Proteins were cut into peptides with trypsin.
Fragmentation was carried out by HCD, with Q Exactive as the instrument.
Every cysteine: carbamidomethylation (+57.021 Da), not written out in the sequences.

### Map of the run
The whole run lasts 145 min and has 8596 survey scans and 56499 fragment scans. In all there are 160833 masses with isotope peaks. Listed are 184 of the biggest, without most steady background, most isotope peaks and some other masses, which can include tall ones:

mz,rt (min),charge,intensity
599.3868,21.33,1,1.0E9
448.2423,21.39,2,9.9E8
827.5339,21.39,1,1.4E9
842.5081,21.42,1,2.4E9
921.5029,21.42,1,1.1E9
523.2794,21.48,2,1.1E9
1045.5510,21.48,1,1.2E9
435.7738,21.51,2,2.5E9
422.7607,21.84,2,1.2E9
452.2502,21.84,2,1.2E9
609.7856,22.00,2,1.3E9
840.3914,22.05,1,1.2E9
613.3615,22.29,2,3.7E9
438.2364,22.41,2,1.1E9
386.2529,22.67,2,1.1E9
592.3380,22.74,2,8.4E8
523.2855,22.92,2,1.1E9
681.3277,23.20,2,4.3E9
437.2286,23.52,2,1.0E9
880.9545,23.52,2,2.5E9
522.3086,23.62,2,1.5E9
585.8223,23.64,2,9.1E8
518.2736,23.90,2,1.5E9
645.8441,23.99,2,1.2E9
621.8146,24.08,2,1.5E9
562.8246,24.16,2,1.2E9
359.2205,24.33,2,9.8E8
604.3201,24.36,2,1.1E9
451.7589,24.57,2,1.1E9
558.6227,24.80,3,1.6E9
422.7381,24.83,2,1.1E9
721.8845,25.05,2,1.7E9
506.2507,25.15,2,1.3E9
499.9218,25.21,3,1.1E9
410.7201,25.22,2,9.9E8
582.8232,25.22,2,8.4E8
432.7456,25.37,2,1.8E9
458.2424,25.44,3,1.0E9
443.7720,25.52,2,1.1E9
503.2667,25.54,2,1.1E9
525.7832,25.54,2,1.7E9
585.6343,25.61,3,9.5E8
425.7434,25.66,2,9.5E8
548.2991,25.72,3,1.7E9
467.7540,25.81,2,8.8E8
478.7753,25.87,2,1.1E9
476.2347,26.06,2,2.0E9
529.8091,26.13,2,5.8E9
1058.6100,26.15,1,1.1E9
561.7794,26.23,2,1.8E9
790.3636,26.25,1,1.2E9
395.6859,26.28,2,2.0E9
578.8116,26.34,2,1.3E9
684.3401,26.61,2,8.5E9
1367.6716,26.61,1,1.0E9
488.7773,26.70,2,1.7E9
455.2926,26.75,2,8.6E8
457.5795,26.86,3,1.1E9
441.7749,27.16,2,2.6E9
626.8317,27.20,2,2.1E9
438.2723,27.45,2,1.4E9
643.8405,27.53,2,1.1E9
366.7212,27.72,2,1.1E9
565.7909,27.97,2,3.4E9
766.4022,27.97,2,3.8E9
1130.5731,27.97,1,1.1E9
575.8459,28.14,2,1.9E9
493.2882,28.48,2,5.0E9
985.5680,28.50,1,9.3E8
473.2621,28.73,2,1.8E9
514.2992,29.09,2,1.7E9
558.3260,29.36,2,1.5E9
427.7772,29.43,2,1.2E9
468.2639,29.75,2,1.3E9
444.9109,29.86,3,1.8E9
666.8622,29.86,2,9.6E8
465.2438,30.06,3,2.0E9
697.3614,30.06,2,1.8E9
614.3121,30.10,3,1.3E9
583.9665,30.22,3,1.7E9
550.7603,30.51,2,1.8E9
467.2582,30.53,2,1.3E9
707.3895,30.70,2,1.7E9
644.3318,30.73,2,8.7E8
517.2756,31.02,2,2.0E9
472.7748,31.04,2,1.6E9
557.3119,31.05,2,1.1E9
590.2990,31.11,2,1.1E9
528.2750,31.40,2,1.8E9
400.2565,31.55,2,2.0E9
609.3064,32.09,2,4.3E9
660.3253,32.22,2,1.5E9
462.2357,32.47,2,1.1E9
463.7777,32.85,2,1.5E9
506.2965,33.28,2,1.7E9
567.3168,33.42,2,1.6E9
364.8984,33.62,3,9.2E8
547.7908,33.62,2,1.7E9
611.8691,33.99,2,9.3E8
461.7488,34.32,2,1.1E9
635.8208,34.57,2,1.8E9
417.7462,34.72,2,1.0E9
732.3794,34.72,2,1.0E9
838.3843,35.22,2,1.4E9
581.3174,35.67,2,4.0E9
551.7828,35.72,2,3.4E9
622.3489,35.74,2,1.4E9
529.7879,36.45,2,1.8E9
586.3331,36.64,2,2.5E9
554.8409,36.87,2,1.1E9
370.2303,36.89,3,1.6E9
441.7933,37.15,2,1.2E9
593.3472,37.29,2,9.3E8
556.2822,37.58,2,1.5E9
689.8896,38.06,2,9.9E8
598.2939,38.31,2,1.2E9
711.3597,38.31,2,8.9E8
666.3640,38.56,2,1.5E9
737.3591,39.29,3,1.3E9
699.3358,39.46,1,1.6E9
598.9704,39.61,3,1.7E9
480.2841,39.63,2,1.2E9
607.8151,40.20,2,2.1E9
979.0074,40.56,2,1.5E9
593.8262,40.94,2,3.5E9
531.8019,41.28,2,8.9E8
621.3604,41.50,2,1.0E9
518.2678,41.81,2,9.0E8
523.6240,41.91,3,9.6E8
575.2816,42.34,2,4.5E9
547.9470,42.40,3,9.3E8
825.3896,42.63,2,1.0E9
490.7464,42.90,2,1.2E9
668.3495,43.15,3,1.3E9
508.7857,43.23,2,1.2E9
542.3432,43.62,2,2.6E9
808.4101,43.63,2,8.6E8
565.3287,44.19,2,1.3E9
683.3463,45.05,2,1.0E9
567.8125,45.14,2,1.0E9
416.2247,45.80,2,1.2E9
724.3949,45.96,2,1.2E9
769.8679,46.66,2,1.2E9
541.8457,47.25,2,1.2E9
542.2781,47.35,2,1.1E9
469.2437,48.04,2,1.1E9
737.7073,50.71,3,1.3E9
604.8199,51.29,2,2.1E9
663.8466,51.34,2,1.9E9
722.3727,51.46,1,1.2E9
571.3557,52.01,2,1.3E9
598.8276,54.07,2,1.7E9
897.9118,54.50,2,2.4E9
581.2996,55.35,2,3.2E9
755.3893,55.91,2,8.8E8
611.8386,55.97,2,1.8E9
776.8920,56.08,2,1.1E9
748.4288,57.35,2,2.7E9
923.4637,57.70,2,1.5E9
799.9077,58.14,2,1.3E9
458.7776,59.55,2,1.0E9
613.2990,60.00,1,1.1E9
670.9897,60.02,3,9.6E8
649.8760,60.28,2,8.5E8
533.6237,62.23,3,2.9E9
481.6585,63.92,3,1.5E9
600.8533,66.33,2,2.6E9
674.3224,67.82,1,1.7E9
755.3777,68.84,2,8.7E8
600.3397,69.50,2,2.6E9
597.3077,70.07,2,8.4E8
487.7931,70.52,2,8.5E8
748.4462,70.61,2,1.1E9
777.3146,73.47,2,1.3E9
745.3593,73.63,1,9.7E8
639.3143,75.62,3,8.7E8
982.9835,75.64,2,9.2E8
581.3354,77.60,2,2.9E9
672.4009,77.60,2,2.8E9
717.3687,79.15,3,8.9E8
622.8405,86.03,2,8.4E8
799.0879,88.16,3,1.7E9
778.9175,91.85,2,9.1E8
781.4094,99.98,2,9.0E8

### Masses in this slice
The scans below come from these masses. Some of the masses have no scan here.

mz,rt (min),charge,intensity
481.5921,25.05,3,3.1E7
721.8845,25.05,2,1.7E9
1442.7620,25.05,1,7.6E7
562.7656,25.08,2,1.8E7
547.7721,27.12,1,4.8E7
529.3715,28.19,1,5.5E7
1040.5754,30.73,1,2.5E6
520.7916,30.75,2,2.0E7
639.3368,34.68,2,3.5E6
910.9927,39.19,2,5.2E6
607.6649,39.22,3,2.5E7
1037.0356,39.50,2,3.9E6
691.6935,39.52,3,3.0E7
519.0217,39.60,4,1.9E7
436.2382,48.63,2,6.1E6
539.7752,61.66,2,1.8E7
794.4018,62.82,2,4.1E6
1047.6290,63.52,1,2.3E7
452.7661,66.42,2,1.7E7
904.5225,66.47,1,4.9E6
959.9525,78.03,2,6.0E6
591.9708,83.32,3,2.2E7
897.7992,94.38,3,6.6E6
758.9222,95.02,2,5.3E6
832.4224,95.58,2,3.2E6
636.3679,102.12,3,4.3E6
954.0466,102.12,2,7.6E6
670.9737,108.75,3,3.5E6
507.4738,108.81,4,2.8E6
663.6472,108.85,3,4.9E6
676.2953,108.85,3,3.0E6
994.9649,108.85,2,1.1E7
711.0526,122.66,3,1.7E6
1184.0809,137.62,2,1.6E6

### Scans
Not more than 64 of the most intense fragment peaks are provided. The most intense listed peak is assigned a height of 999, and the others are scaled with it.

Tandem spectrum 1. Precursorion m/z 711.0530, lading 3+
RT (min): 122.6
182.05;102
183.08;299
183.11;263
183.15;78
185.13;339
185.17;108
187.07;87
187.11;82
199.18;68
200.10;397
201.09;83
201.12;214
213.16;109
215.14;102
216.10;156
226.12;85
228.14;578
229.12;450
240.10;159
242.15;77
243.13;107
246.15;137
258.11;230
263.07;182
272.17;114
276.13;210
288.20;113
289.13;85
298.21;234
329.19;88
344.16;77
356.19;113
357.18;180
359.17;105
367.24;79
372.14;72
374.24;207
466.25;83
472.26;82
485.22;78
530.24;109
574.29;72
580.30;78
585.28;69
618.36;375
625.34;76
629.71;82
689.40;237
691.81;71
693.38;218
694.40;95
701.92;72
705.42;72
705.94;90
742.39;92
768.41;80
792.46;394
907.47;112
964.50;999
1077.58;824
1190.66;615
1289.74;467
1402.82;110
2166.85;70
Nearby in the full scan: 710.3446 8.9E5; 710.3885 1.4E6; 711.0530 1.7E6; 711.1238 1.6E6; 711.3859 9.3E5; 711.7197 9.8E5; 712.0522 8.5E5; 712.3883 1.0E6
ID: AQSGAQWLVILGDVLNHGPR
Posterior probability: 99%
Interpreted peaks: 183.08 [b2-NH3], 185.17 [int(LV-CO)], 200.10 [b2], 213.16 [int(LV)], 216.10 [int(QS)], 228.14 [int(LN)], 272.17 [y2], 329.19 [y3], 344.16 [b4], 466.25 [y4], 580.30 [y5], 693.38 [y6], 701.92 [y13++], 792.46 [y7], 907.47 [y8], 964.50 [y9], 1077.58 [y10], 1190.66 [y11], 1289.74 [y12], 1402.82 [y13]

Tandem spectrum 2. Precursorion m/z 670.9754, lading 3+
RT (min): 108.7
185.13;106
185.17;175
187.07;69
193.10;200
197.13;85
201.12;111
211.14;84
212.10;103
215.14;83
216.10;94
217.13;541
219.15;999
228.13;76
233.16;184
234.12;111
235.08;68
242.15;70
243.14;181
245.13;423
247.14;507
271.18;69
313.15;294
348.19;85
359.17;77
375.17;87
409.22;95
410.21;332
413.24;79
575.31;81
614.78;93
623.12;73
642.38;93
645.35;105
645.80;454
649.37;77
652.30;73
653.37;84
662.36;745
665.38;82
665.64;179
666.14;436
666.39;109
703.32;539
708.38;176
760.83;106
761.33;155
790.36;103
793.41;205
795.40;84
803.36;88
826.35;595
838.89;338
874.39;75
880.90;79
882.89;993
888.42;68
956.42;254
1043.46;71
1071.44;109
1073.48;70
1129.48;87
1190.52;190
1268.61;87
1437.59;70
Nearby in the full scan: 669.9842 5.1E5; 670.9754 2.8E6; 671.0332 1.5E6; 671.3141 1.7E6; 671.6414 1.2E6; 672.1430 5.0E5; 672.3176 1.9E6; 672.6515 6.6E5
ID: VFIMDDAEQFMPNYLR plus a sodium ion in place of a proton (+21.982 Da), site not determined
Posterior probability: 90%
Interpreted peaks: 187.07 [int(DA)], 212.10 [int(PN)], 219.15 [a2], 247.14 [b2], 271.18 [y2-NH3], 375.17 [int(PNY)], 645.35 [y5-NH3], 645.80 [y10++], 662.36 [y5], 703.32 [y11++], 760.83 [y12++], 761.33 [y12++ 13C], 793.41 [y6], 826.35 [y13++], 874.39 [y14-NH3++], 882.89 [y14++], 956.42 [y15++], 1071.44 [b9]

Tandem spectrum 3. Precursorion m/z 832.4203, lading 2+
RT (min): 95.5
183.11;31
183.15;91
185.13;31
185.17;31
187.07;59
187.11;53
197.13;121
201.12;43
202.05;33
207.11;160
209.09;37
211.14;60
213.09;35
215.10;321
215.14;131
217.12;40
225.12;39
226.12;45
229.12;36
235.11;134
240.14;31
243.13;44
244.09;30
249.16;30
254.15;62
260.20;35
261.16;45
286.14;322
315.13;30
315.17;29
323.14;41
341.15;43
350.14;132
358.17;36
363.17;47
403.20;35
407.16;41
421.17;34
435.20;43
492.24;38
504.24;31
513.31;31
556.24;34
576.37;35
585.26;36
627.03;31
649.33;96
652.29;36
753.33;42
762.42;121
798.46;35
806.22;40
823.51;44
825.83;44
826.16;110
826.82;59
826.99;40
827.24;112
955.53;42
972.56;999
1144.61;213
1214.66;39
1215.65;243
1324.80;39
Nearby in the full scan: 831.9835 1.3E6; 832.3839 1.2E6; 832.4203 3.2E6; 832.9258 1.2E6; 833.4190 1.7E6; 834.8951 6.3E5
ID: VDAYAGDPILTLMER
Posterior probability: 99%
Interpreted peaks: 183.15 [int(PI-CO)], 187.07 [int(DA)], 187.11 [a2], 197.13 [int(LT-H2O)], 207.11 [int(AY-CO)], 211.14 [int(PI)], 213.09 [int(DP)], 215.10 [b2], 215.14 [int(LT)], 235.11 [int(AY)], 244.09 [int(AGD)], 286.14 [b3], 341.15 [int(AGDP)], 350.14 [int(DAY)], 363.17 [int(AYAG)], 407.16 [int(YAGD)], 421.17 [int(DAYA)], 435.20 [y3], 649.33 [y5], 762.42 [y6], 955.53 [y8-NH3], 972.56 [y8], 1144.61 [y10], 1215.65 [y11]

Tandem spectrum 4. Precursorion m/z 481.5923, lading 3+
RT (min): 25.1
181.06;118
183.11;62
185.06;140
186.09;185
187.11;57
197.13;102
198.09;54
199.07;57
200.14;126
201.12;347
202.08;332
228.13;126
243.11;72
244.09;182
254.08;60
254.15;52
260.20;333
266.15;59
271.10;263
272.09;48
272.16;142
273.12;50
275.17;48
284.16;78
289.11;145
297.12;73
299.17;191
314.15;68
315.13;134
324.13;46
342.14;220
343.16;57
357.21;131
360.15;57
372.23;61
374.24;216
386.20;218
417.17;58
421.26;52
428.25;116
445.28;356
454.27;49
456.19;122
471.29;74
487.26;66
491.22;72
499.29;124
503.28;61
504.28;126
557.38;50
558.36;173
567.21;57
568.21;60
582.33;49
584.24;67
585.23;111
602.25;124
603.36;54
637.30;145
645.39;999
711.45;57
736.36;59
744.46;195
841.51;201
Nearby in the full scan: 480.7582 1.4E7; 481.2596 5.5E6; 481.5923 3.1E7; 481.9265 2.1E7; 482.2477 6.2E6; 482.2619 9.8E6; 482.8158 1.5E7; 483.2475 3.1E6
ID: SNSAGGQPVSLANLK
Posterior probability: 99%
Interpreted peaks: 183.11 [int(SL-H2O)], 185.06 [b2-NH3], 186.09 [int(GQ)], 187.11 [int(VS)], 197.13 [int(PV)], 200.14 [int(NL-CO)], 201.12 [int(SL)], 202.08 [b2], 228.13 [int(NL)], 243.11 [int(GGQ)], 254.15 [int(SLA-H2O)], 260.20 [y2], 266.15 [int(PVS-H2O)], 271.10 [b3-H2O], 272.09 [b3-NH3], 272.16 [int(SLA)], 273.12 [int(NSA)], 284.16 [int(PVS)], 289.11 [b3], 299.17 [int(LAN)], 314.15 [int(AGGQ)], 342.14 [b4-H2O], 357.21 [y3-NH3], 360.15 [b4], 374.24 [y3], 386.20 [int(SLAN)], 417.17 [b5], 421.26 [y8++], 428.25 [y4-NH3], 445.28 [y4], 456.19 [b6-H2O], 558.36 [y5], 582.33 [int(PVSLAN)], 584.24 [b7-H2O], 585.23 [b7-NH3], 602.25 [b7], 645.39 [y6], 744.46 [y7], 841.51 [y8]

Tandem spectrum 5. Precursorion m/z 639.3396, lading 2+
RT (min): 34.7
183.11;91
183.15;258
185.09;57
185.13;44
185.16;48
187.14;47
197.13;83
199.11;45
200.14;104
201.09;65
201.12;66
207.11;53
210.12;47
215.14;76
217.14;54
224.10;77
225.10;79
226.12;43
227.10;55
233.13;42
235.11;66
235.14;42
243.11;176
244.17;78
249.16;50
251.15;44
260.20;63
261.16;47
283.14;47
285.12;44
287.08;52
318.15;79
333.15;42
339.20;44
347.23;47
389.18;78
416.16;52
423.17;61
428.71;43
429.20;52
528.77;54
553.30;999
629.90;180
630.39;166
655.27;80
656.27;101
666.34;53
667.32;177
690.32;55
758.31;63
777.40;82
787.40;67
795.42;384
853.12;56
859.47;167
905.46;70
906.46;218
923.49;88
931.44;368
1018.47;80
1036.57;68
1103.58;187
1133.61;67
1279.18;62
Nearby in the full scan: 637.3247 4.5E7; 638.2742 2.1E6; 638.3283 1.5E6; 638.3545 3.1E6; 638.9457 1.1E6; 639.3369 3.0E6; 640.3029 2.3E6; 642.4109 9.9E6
ID: GSPIQPTLDSLK + a sodium ion in place of a proton (+21.982 Da) (site open)
Posterior probability: 90%
Interpreted peaks: 224.10 [b3-H2O], 260.20 [y2], 339.20 [int(PIQ)], 347.23 [y3], 777.40 [y7-H2O], 795.42 [y7], 905.46 [y8-H2O], 906.46 [y8-NH3], 923.49 [y8], 931.44 [b9], 1018.47 [b10], 1036.57 [y9], 1133.61 [y10]

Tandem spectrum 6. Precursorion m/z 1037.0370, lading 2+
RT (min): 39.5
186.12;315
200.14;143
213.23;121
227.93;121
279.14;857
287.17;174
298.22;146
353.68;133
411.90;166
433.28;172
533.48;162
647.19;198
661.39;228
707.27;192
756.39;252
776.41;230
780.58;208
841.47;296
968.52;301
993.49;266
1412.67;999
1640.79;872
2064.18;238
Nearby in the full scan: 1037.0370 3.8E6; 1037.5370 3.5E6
ID: RENGLWIVEAEDIDTGKK
Posterior probability: 90%
Interpreted peaks: 186.12 [int(GK)], 287.17 [int(TGK)], 433.28 [y4], 661.39 [y6], 756.39 [b6], 776.41 [y7], 968.52 [b8], 1412.67 [b12], 1640.79 [b14]

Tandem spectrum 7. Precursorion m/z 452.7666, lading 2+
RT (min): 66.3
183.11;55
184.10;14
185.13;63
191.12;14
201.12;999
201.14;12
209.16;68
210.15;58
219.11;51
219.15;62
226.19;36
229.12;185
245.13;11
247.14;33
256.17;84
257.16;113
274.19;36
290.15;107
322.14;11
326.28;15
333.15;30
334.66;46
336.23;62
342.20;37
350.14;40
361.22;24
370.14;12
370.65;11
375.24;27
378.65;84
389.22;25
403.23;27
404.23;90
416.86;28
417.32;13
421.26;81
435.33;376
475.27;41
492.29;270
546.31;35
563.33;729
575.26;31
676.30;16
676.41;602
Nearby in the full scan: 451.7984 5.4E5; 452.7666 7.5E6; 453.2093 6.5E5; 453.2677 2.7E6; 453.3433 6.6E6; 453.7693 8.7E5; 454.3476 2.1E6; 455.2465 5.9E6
ID: DIIAAFVR
Posterior probability: 99%
Interpreted peaks: 185.13 [int(IA)], 191.12 [int(AF-CO)], 201.12 [a2], 219.11 [int(AF)], 219.15 [int(FV-CO)], 229.12 [b2], 247.14 [int(FV)], 256.17 [int(IAA)], 257.16 [y2-NH3], 274.19 [y2], 290.15 [int(AAF)], 342.20 [b3], 389.22 [int(AAFV)], 403.23 [int(IAAF)], 404.23 [y3-NH3], 421.26 [y3], 475.27 [y4-NH3], 492.29 [y4], 546.31 [y5-NH3], 563.33 [y5], 676.41 [y6]

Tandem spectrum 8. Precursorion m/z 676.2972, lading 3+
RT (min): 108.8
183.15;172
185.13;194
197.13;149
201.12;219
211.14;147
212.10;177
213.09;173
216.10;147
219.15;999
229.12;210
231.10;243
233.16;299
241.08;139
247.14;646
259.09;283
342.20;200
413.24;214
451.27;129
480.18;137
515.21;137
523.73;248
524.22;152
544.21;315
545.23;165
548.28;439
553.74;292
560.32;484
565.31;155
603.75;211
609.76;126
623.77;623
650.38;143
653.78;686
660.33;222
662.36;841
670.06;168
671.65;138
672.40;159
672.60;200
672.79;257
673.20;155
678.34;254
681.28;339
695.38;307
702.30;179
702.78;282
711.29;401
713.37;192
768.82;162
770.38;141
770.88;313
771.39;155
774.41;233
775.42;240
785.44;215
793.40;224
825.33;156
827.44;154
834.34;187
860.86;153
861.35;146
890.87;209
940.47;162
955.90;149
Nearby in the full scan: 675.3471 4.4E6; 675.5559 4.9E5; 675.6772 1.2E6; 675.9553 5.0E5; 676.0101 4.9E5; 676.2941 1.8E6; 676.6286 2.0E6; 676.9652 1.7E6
Relative to scan 2, this peptide measures about 15.97 Da heavier. Recurring here: scan 2's b2, y5 and y6. Shifted by that mass, divided by the ion's charge: that scan's y10++ to 653.78, y11++ to 711.29, y12++ to 768.82, y13++ to 834.34, y14++ to 890.87.
ID: VFIMDDAEQFMPNYLR with a calcium ion in place of two protons (+37.947 Da); the site is not settled
Posterior probability: 90%
Interpreted peaks: 219.15 [a2], 247.14 [b2], 451.27 [y3], 548.28 [y4-NH3], 565.31 [y4], 609.76 [y9-NH3++], 653.78 [y10++], 662.36 [y5], 702.30 [y11-H2O++], 702.78 [y11-NH3++], 711.29 [y11++], 768.82 [y12++], 793.40 [y6], 825.33 [y13-H2O++], 834.34 [y13++], 890.87 [y14++], 940.47 [y7], 955.90 [y15-NH3++]

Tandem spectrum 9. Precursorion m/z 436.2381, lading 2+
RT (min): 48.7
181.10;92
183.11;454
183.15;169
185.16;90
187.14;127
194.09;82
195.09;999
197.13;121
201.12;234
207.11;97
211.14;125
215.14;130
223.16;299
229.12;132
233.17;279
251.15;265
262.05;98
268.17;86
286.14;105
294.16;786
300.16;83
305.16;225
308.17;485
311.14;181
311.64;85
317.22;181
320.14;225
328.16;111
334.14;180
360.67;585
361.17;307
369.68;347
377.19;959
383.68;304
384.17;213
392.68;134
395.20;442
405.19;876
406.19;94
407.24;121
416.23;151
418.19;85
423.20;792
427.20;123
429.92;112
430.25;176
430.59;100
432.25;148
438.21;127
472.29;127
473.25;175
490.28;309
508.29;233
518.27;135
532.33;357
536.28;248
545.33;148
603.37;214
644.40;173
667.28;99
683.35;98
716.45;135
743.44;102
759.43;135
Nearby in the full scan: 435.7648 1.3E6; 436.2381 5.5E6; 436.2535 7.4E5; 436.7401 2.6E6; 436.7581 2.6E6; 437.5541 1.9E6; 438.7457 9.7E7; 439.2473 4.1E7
ID: GIEVGHIF
Posterior probability: 50%
Interpreted peaks: 300.16 [b3], 416.23 [y3], 473.25 [y4], 683.35 [y6-H2O]

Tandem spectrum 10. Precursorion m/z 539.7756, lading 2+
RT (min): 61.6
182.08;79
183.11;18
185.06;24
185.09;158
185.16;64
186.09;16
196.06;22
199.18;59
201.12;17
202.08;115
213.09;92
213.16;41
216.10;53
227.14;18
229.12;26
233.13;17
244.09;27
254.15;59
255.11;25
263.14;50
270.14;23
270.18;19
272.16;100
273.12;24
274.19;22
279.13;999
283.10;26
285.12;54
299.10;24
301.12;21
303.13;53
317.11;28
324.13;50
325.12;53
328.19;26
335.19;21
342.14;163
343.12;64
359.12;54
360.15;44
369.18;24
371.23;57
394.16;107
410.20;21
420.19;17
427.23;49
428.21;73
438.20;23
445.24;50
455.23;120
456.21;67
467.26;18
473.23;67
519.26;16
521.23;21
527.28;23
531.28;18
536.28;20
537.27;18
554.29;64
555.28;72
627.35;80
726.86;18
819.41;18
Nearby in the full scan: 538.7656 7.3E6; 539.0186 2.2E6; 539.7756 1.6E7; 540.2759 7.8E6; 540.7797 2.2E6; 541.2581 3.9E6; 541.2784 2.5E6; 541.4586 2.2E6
ID: SNTGLVLDPY
Posterior probability: 50%
Other contenders: SNTGLVIDPY (50%)
Leucine and isoleucine cannot be told apart here.
Interpreted peaks (first sequence): 182.08 [y1], 185.06 [b2-NH3], 185.09 [int(DP-CO)], 185.16 [int(LV-CO)], 201.12 [int(LD-CO)], 202.08 [b2], 213.09 [int(DP)], 213.16 [int(LV)], 216.10 [int(NT)], 229.12 [int(LD)], 254.15 [int(TGL-H2O)], 255.11 [int(NTG-H2O)], 270.18 [int(GLV)], 272.16 [int(TGL)], 273.12 [int(NTG)], 279.13 [y2], 285.12 [b3-H2O], 303.13 [b3], 328.19 [int(VLD)], 342.14 [b4-H2O], 343.12 [b4-NH3], 360.15 [b4], 371.23 [int(TGLV)], 394.16 [y3], 445.24 [a5], 455.23 [b5-H2O], 456.21 [b5-NH3], 473.23 [b5], 554.29 [b6-H2O], 555.28 [b6-NH3]

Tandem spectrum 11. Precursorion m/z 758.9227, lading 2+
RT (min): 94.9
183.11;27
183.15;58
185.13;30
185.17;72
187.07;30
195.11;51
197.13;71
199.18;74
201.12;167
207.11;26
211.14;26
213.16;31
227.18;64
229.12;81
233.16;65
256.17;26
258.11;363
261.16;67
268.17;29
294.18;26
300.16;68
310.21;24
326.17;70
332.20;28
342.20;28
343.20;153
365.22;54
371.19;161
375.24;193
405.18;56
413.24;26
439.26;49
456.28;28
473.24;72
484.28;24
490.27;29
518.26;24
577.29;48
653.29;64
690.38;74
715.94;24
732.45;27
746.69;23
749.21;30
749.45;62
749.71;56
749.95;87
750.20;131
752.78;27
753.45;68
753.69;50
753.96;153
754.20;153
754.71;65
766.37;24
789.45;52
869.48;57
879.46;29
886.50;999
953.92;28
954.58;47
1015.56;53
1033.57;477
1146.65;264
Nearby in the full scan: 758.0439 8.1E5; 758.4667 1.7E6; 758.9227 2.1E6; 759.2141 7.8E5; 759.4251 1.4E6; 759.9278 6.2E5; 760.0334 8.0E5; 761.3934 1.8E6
ID: AADILFPVISDSIR
Posterior probability: 99%
Interpreted peaks: 183.11 [int(IS-H2O)], 185.17 [int(VI-CO)], 187.07 [int(AD)], 197.13 [int(PV)], 199.18 [int(IL-CO)], 201.12 [int(IS)], 213.16 [int(VI)], 227.18 [int(IL)], 229.12 [int(DI)], 233.16 [int(LF-CO)], 258.11 [b3], 261.16 [int(LF)], 300.16 [int(ADI)], 310.21 [int(PVI)], 342.20 [int(DIL)], 343.20 [a4], 371.19 [b4], 375.24 [y3], 413.24 [int(ADIL)], 456.28 [a5], 473.24 [y4-NH3], 484.28 [b5], 490.27 [y4], 577.29 [y5], 690.38 [y6], 789.45 [y7], 869.48 [y8-NH3], 886.50 [y8], 1015.56 [y9-H2O], 1033.57 [y9], 1146.65 [y10]

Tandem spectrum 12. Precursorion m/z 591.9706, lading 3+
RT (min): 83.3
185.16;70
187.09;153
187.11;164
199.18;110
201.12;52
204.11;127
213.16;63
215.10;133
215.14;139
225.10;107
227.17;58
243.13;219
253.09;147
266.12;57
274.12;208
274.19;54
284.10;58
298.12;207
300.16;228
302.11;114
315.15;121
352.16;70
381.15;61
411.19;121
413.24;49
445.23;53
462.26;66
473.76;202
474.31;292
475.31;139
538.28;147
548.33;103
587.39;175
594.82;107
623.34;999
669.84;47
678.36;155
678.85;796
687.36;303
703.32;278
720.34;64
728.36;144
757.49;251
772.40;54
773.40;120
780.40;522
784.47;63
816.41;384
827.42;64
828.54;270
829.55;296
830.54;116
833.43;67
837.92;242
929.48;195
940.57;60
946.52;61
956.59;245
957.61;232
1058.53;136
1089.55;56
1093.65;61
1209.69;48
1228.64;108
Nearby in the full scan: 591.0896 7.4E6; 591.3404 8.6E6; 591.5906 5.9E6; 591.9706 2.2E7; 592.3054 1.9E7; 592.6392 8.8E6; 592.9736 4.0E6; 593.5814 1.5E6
ID: VDWQGLEIIEEMRR
Posterior probability: 99%
Interpreted peaks: 187.11 [a2], 199.18 [int(II-CO)], 215.10 [b2], 215.14 [int(LE-CO)], 227.17 [int(II)], 243.13 [int(LE)], 274.12 [int(DW-CO)], 300.16 [int(GLE)], 302.11 [int(DW)], 315.15 [int(WQ)], 352.16 [y5-NH3++], 413.24 [int(GLEI)], 445.23 [y3-NH3], 462.26 [y3], 473.76 [y7++], 538.28 [y8++], 594.82 [y9++], 623.34 [y10++], 678.36 [y11-H2O++], 678.85 [y11-NH3++], 687.36 [y11++], 703.32 [y5-NH3], 720.34 [y5], 780.40 [y12++], 816.41 [y6-NH3], 833.43 [y6], 837.92 [y13++], 929.48 [y7-NH3], 946.52 [y7], 1058.53 [y8-NH3], 1228.64 [y10-NH3]

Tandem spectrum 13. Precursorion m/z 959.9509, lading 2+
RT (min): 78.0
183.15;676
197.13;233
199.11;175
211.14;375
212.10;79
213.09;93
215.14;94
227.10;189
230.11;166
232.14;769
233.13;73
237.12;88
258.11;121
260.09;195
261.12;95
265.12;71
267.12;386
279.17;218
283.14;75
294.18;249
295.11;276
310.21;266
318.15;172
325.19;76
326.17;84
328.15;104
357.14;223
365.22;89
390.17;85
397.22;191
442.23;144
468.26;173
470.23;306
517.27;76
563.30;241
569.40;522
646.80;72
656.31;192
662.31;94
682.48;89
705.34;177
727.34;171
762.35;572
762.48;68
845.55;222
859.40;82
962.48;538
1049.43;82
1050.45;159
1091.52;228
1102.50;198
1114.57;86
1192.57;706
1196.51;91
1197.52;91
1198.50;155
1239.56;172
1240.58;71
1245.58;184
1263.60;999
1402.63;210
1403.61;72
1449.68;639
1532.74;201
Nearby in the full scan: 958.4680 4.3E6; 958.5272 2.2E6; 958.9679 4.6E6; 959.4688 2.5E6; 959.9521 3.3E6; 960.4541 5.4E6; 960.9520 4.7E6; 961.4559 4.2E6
ID: SGDPIWATESIGGMGLDGR
Posterior probability: 99%
Interpreted peaks: 183.15 [int(PI-CO)], 211.14 [int(PI)], 213.09 [int(DP)], 232.14 [y2], 260.09 [b3], 326.17 [int(DPI)], 357.14 [b4], 397.22 [int(PIW)], 442.23 [a5], 468.26 [int(PIWA)], 470.23 [b5], 517.27 [y5], 656.31 [b6], 705.34 [y7], 727.34 [b7], 762.35 [y8], 962.48 [y10], 1091.52 [y11], 1192.57 [y12], 1263.60 [y13], 1402.63 [b14], 1449.68 [y14]

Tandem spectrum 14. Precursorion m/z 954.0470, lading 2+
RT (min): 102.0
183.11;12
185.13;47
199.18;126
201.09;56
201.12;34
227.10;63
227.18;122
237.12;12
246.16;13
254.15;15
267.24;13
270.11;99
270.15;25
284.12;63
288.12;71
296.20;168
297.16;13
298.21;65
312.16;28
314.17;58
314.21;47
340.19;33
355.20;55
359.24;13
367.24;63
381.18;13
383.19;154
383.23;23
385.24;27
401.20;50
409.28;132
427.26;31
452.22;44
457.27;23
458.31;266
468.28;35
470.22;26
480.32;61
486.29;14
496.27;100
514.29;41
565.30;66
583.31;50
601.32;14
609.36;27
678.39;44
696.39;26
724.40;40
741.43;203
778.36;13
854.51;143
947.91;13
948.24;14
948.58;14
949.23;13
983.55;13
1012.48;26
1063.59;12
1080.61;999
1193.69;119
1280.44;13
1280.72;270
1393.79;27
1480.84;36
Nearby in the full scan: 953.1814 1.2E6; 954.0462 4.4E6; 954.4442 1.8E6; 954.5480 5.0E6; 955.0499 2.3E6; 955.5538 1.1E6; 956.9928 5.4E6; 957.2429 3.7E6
ID: IIAESISLPEIPADVLAR
Posterior probability: 99%
Interpreted peaks: 183.11 [int(SI-H2O)], 185.13 [int(IA)], 199.18 [a2], 201.09 [int(AE)], 201.12 [int(SI)], 227.10 [int(PE)], 227.18 [b2], 246.16 [y2], 270.11 [int(AES-H2O)], 284.12 [int(PAD)], 288.12 [int(AES)], 296.20 [int(ISL-H2O)], 298.21 [b3], 314.17 [int(IAE)], 314.21 [int(ISL)], 340.19 [int(LPE)], 359.24 [y3], 383.19 [int(PADV)], 401.20 [int(IAES)], 427.26 [b4], 458.31 [y4], 486.29 [a5], 496.27 [b5-H2O], 514.29 [b5], 609.36 [b6-H2O], 696.39 [b7-H2O], 724.40 [y7-NH3], 741.43 [y7], 854.51 [y8], 983.55 [y9], 1063.59 [y10-NH3], 1080.61 [y10], 1193.69 [y11], 1280.72 [y12], 1480.84 [y14]

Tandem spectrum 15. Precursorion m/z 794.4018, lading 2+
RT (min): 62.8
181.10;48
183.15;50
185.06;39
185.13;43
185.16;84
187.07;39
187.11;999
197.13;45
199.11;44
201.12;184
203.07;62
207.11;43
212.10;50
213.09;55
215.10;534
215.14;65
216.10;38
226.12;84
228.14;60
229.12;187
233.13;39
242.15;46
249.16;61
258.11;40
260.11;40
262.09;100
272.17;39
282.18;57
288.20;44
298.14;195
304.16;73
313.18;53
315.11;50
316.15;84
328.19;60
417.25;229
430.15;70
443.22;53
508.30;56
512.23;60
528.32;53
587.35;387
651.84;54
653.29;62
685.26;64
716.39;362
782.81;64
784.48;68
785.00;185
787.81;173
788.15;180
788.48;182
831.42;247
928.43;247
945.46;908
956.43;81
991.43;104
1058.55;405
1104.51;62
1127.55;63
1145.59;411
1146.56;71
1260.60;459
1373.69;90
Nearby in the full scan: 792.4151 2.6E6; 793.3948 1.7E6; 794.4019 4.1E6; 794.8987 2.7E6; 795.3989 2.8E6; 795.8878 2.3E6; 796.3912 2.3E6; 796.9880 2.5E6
ID: DVLDSINDEAVIER
Posterior probability: 99%
Interpreted peaks: 185.06 [int(DS-H2O)], 187.11 [a2], 201.12 [int(SI)], 203.07 [int(DS)], 215.10 [b2], 228.14 [int(IN)], 229.12 [int(LD)], 298.14 [int(LDS-H2O)], 304.16 [y2], 316.15 [int(LDS)], 328.19 [b3], 417.25 [y3], 443.22 [b4], 512.23 [b5-H2O], 587.35 [y5], 716.39 [y6], 831.42 [y7], 928.43 [y8-NH3], 945.46 [y8], 1058.55 [y9], 1127.55 [y10-H2O], 1145.59 [y10], 1260.60 [y11], 1373.69 [y12]

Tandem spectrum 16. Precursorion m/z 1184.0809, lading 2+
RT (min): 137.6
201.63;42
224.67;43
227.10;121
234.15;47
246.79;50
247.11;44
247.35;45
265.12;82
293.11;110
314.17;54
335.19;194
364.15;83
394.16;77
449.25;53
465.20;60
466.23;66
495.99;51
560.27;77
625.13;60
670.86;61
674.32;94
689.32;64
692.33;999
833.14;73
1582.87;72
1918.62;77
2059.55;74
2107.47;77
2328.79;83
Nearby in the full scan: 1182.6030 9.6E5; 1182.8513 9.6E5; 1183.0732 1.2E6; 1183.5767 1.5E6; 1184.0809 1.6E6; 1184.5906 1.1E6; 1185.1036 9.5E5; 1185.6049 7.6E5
ID: LTYEALLEFTSEYIPEMTSK picked at isotope +2
Posterior probability: 60%
Interpreted peaks: 227.10 [int(PE)], 234.15 [y2], 247.11 [int(TY-H2O)], 265.12 [int(TY)], 293.11 [int(YE)], 314.17 [int(EAL)], 335.19 [y3], 364.15 [int(YEA)], 394.16 [int(TYE)], 466.23 [y4], 560.27 [b5-H2O], 674.32 [y6-H2O], 692.33 [y6]

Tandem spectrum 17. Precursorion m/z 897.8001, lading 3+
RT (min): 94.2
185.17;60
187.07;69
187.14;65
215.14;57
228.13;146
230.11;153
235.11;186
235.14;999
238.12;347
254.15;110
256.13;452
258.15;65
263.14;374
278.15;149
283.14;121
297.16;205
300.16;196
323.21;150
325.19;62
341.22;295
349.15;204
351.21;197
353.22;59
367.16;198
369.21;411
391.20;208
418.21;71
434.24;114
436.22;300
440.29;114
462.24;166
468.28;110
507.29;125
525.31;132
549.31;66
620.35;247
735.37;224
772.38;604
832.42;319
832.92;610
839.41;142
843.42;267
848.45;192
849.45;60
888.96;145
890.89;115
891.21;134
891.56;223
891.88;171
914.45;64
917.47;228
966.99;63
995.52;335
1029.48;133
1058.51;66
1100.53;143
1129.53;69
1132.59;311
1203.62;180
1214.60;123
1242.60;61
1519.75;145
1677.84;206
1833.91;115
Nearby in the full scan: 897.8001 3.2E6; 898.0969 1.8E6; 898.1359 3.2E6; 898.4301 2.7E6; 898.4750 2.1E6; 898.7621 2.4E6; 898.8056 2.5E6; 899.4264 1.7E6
ID: YVQPGTIVGVGTGSTAAHFIDALGTMK
Posterior probability: 99%
Interpreted peaks: 235.14 [a2], 238.12 [int(PGT-H2O)], 256.13 [int(PGT)], 258.15 [int(VGT)], 263.14 [b2], 278.15 [y2], 283.14 [int(QPG)], 300.16 [int(IDA)], 325.19 [int(VQP)], 369.21 [int(PGTI)], 391.20 [b3], 418.21 [y4-H2O], 436.22 [y4], 468.28 [int(PGTIV)], 525.31 [int(PGTIVG)], 549.31 [y5], 620.35 [y6], 735.37 [y7], 839.41 [y17++], 848.45 [y8], 888.96 [y18++], 917.47 [y19++], 966.99 [y20++], 995.52 [y9], 1132.59 [y10], 1203.62 [y11], 1519.75 [y15], 1677.84 [y17], 1833.91 [y19]

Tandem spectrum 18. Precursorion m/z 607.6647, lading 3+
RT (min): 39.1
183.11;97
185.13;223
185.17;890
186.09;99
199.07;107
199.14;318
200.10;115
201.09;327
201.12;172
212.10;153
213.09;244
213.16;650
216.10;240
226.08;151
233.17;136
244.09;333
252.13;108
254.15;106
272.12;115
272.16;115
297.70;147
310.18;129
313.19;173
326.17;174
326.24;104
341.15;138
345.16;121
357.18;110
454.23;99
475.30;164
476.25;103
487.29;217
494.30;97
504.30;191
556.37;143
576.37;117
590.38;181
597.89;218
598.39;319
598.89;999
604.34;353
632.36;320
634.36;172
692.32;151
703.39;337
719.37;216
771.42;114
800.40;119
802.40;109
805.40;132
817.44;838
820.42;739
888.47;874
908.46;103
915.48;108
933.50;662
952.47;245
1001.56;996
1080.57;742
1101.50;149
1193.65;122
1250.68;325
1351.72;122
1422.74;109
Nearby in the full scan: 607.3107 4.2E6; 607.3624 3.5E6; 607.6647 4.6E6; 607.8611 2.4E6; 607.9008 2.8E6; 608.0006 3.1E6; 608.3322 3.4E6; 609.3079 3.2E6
ID: VVAEATGLFLTDETARK
Posterior probability: 99%
Interpreted peaks: 199.14 [b2], 254.15 [int(TGL-H2O)], 272.12 [int(AEA)], 272.16 [int(TGL)], 475.30 [y4], 604.34 [y5], 719.37 [y6], 802.40 [y7-H2O], 820.42 [y7], 888.47 [b9], 933.50 [y8], 1001.56 [b10], 1080.57 [y9], 1193.65 [y10], 1250.68 [y11], 1351.72 [y12]

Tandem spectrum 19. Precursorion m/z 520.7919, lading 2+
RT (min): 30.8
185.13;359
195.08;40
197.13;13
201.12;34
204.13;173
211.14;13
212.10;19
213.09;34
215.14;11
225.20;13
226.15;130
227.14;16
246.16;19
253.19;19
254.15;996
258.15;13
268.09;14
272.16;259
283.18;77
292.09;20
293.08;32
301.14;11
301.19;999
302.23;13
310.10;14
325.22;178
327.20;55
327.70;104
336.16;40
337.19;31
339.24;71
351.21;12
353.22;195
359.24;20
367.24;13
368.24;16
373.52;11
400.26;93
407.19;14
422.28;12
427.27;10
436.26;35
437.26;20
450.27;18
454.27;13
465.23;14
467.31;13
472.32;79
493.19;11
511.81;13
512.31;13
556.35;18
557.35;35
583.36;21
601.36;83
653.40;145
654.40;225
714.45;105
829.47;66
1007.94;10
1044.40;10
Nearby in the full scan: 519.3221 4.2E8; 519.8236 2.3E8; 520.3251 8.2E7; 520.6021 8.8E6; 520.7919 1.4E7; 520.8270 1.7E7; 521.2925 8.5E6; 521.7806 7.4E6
ID: NPDIEIIAR
Posterior probability: 99%
Interpreted peaks: 195.08 [b2-NH3], 212.10 [b2], 246.16 [y2], 301.19 [y5++], 310.10 [b3-NH3], 359.24 [y3], 472.32 [y4], 583.36 [y5-H2O], 601.36 [y5], 714.45 [y6], 829.47 [y7]
Probable second peptide in the scan: LASLPGVVPGK, 2+, precursor 519.32. Ions: 185.13 [b2], 204.13 [y2], 272.16 [b3], 400.26 [y4], 556.35 [y6], 653.40 [y7]

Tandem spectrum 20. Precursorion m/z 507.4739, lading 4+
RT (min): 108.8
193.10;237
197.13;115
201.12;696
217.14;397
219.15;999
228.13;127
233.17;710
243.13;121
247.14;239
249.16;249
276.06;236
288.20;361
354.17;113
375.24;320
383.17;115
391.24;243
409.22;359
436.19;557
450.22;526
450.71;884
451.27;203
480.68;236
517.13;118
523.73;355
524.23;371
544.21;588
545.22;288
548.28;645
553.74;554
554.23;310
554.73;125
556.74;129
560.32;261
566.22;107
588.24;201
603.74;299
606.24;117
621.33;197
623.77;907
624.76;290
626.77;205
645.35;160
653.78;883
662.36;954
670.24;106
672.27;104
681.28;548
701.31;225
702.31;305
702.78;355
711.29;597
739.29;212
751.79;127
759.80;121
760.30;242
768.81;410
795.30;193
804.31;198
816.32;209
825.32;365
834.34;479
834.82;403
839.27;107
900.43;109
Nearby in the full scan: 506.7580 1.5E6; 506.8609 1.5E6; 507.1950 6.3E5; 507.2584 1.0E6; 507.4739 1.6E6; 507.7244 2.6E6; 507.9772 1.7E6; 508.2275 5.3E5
The same neutral mass as scan 8, at another charge and at about the same time. Shared peaks include scan 8's b2, y3, y5, y10++, y11++, y12++ and y13++.
ID: VFIMDDAEQFMPNYLR + a calcium ion in place of two protons (+37.947 Da) (site open)
Posterior probability: 90%
Interpreted peaks: 219.15 [a2], 247.14 [b2], 288.20 [y2], 451.27 [y3], 548.28 [y4-NH3], 653.78 [y10++], 662.36 [y5], 702.78 [y11-NH3++], 711.29 [y11++], 759.80 [y12-H2O++], 760.30 [y12-NH3++], 768.81 [y12++], 825.32 [y13-H2O++], 834.34 [y13++]

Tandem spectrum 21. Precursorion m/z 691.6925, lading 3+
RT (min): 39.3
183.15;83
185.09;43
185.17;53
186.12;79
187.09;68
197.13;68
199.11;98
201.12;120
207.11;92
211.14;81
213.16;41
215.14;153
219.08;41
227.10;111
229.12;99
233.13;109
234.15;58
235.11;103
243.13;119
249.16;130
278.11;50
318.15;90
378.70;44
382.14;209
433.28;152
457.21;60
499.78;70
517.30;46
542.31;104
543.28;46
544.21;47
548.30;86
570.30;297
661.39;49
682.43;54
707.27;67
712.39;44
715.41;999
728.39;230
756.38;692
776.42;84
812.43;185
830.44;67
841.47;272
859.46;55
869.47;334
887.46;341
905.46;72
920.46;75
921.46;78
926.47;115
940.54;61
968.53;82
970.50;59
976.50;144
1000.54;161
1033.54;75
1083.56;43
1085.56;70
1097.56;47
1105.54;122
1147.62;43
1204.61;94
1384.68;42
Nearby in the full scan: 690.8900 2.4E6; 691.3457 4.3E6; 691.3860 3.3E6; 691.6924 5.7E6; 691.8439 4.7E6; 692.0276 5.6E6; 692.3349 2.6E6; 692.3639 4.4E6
Same neutral mass as scan 6, in a different charge state and at about the same time. The peaks in common include that scan's b6, b8, y4, y6 and y7.
ID: RENGLWIVEAEDIDTGKK
Posterior probability: 99%
Interpreted peaks: 378.70 [b6++], 433.28 [y4], 457.21 [b4], 542.31 [a5], 548.30 [y5], 570.30 [b5], 661.39 [y6], 728.39 [a6], 756.38 [b6], 776.42 [y7], 841.47 [a7], 869.47 [b7], 887.46 [y8-H2O], 905.46 [y8], 940.54 [a8], 968.53 [b8], 976.50 [y9], 1097.56 [b9], 1105.54 [y10], 1204.61 [y11]
Probable second peptide in the scan: YAM(ox)IGDPTGALTR, 2+, precursor 691.34. Ions: 235.11 [b2], 382.14 [b3], 715.41 [y7], 830.44 [y8], 1000.54 [y10]

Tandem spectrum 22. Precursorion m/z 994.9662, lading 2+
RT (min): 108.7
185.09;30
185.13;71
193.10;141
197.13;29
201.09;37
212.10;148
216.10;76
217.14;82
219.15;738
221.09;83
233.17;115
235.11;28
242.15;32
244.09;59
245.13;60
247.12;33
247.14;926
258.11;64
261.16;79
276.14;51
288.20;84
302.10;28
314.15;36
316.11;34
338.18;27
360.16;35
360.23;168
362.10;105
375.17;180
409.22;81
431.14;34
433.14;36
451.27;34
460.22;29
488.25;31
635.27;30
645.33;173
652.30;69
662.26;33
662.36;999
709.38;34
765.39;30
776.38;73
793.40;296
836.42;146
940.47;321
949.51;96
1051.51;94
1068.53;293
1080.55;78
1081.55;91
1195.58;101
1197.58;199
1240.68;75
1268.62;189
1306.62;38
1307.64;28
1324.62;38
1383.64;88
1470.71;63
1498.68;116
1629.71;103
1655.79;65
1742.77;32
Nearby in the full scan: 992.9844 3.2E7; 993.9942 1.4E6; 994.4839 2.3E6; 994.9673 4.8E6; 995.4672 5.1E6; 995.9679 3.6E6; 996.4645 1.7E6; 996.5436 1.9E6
Against scan 2, this peptide measures about 21.99 Da lighter. Recurring here: scan 2's b2, y5 and y6.
ID: VFIMDDAEQFMPNYLR
Posterior probability: 99%
Interpreted peaks: 201.09 [int(AE)], 212.10 [int(PN)], 217.14 [int(IM-CO)], 219.15 [a2], 233.17 [int(FI-CO)], 245.13 [int(IM)], 247.14 [b2], 258.11 [int(EQ)], 261.16 [int(FI)], 276.14 [int(QF)], 288.20 [y2], 302.10 [int(DDA)], 316.11 [int(DAE)], 360.16 [int(IMD)], 360.23 [b3], 362.10 [int(MDD)], 375.17 [int(PNY)], 431.14 [int(DDAE)], 433.14 [int(MDDA)], 451.27 [y3], 488.25 [int(PNYL)], 645.33 [y5-NH3], 662.36 [y5], 776.38 [y6-NH3], 793.40 [y6], 940.47 [y7], 1051.51 [y8-NH3], 1068.53 [y8], 1197.58 [y9], 1268.62 [y10], 1383.64 [y11], 1498.68 [y12], 1629.71 [y13]

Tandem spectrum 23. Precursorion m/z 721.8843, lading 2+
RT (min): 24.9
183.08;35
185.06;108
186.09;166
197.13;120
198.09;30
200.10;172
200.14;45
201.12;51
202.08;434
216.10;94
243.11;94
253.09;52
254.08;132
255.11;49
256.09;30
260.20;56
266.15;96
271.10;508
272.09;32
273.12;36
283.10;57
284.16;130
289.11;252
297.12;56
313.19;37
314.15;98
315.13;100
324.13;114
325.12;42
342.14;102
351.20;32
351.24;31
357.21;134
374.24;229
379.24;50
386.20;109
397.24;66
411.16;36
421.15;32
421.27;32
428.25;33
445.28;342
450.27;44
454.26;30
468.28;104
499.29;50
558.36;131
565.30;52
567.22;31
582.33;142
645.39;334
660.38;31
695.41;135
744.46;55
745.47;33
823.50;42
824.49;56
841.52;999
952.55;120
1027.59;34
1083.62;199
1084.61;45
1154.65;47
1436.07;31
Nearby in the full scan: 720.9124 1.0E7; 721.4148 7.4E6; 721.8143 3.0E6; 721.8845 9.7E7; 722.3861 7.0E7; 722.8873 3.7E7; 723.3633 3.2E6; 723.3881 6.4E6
The same neutral mass as scan 4, at another charge and at about the same time. The peaks in common include that scan's y2, y3, y4, y5, y6, y7, y8 and y8++.
ID: SNSAGGQPVSLANLK
Posterior probability: 99%
Interpreted peaks: 185.06 [b2-NH3], 186.09 [int(GQ)], 197.13 [int(PV)], 198.09 [int(SAG-H2O)], 201.12 [int(SL)], 202.08 [b2], 216.10 [int(SAG)], 243.11 [int(GGQ)], 255.11 [int(NSA-H2O)], 260.20 [y2], 266.15 [int(PVS-H2O)], 271.10 [b3-H2O], 272.09 [b3-NH3], 273.12 [int(NSA)], 284.16 [int(PVS)], 289.11 [b3], 314.15 [int(AGGQ)], 342.14 [b4-H2O], 357.21 [y3-NH3], 374.24 [y3], 386.20 [int(SLAN)], 397.24 [int(PVSL)], 421.27 [y8++], 428.25 [y4-NH3], 445.28 [y4], 468.28 [int(PVSLA)], 558.36 [y5], 582.33 [int(PVSLAN)], 645.39 [y6], 744.46 [y7], 823.50 [y8-H2O], 824.49 [y8-NH3], 841.52 [y8], 952.55 [y9-NH3], 1083.62 [y11], 1154.65 [y12]

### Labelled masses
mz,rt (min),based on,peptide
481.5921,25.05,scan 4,SNSAGGQPVSLANLK
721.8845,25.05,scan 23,SNSAGGQPVSLANLK
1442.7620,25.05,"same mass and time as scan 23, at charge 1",SNSAGGQPVSLANLK
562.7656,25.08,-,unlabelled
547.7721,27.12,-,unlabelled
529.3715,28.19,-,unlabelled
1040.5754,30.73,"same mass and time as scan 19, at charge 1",NPDIEIIAR
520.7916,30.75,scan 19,NPDIEIIAR
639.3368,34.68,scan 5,GSPIQPTLDSLK with a sodium ion in place of a proton (+21.982 Da) (unlocalised)
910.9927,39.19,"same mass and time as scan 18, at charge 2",VVAEATGLFLTDETARK
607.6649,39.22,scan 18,VVAEATGLFLTDETARK
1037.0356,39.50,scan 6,RENGLWIVEAEDIDTGKK
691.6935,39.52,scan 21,RENGLWIVEAEDIDTGKK
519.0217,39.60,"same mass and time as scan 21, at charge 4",RENGLWIVEAEDIDTGKK
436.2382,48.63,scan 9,GIEVGHIF (uncertain)
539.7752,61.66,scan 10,SNTGLVLDPY (I or L uncertain)
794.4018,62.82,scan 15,DVLDSINDEAVIER
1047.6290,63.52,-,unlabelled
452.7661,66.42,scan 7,DIIAAFVR
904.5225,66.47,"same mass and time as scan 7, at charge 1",DIIAAFVR
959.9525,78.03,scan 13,SGDPIWATESIGGMGLDGR
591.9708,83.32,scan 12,VDWQGLEIIEEMRR
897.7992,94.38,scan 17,YVQPGTIVGVGTGSTAAHFIDALGTMK
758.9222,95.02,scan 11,AADILFPVISDSIR
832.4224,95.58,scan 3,VDAYAGDPILTLMER
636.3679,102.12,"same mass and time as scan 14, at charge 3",IIAESISLPEIPADVLAR
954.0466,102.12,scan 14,IIAESISLPEIPADVLAR
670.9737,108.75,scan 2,"VFIMDDAEQFMPNYLR plus a sodium ion in place of a proton (+21.982 Da), site not determined"
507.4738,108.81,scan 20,"VFIMDDAEQFMPNYLR, carrying a calcium ion in place of two protons (+37.947 Da) at an undetermined site"
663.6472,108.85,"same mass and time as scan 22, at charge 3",VFIMDDAEQFMPNYLR
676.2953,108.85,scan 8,"VFIMDDAEQFMPNYLR plus a calcium ion in place of two protons (+37.947 Da), site not determined"
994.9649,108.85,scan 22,VFIMDDAEQFMPNYLR
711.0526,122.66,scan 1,AQSGAQWLVILGDVLNHGPR
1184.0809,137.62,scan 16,LTYEALLEFTSEYIPEMTSK picked at isotope +2 (uncertain)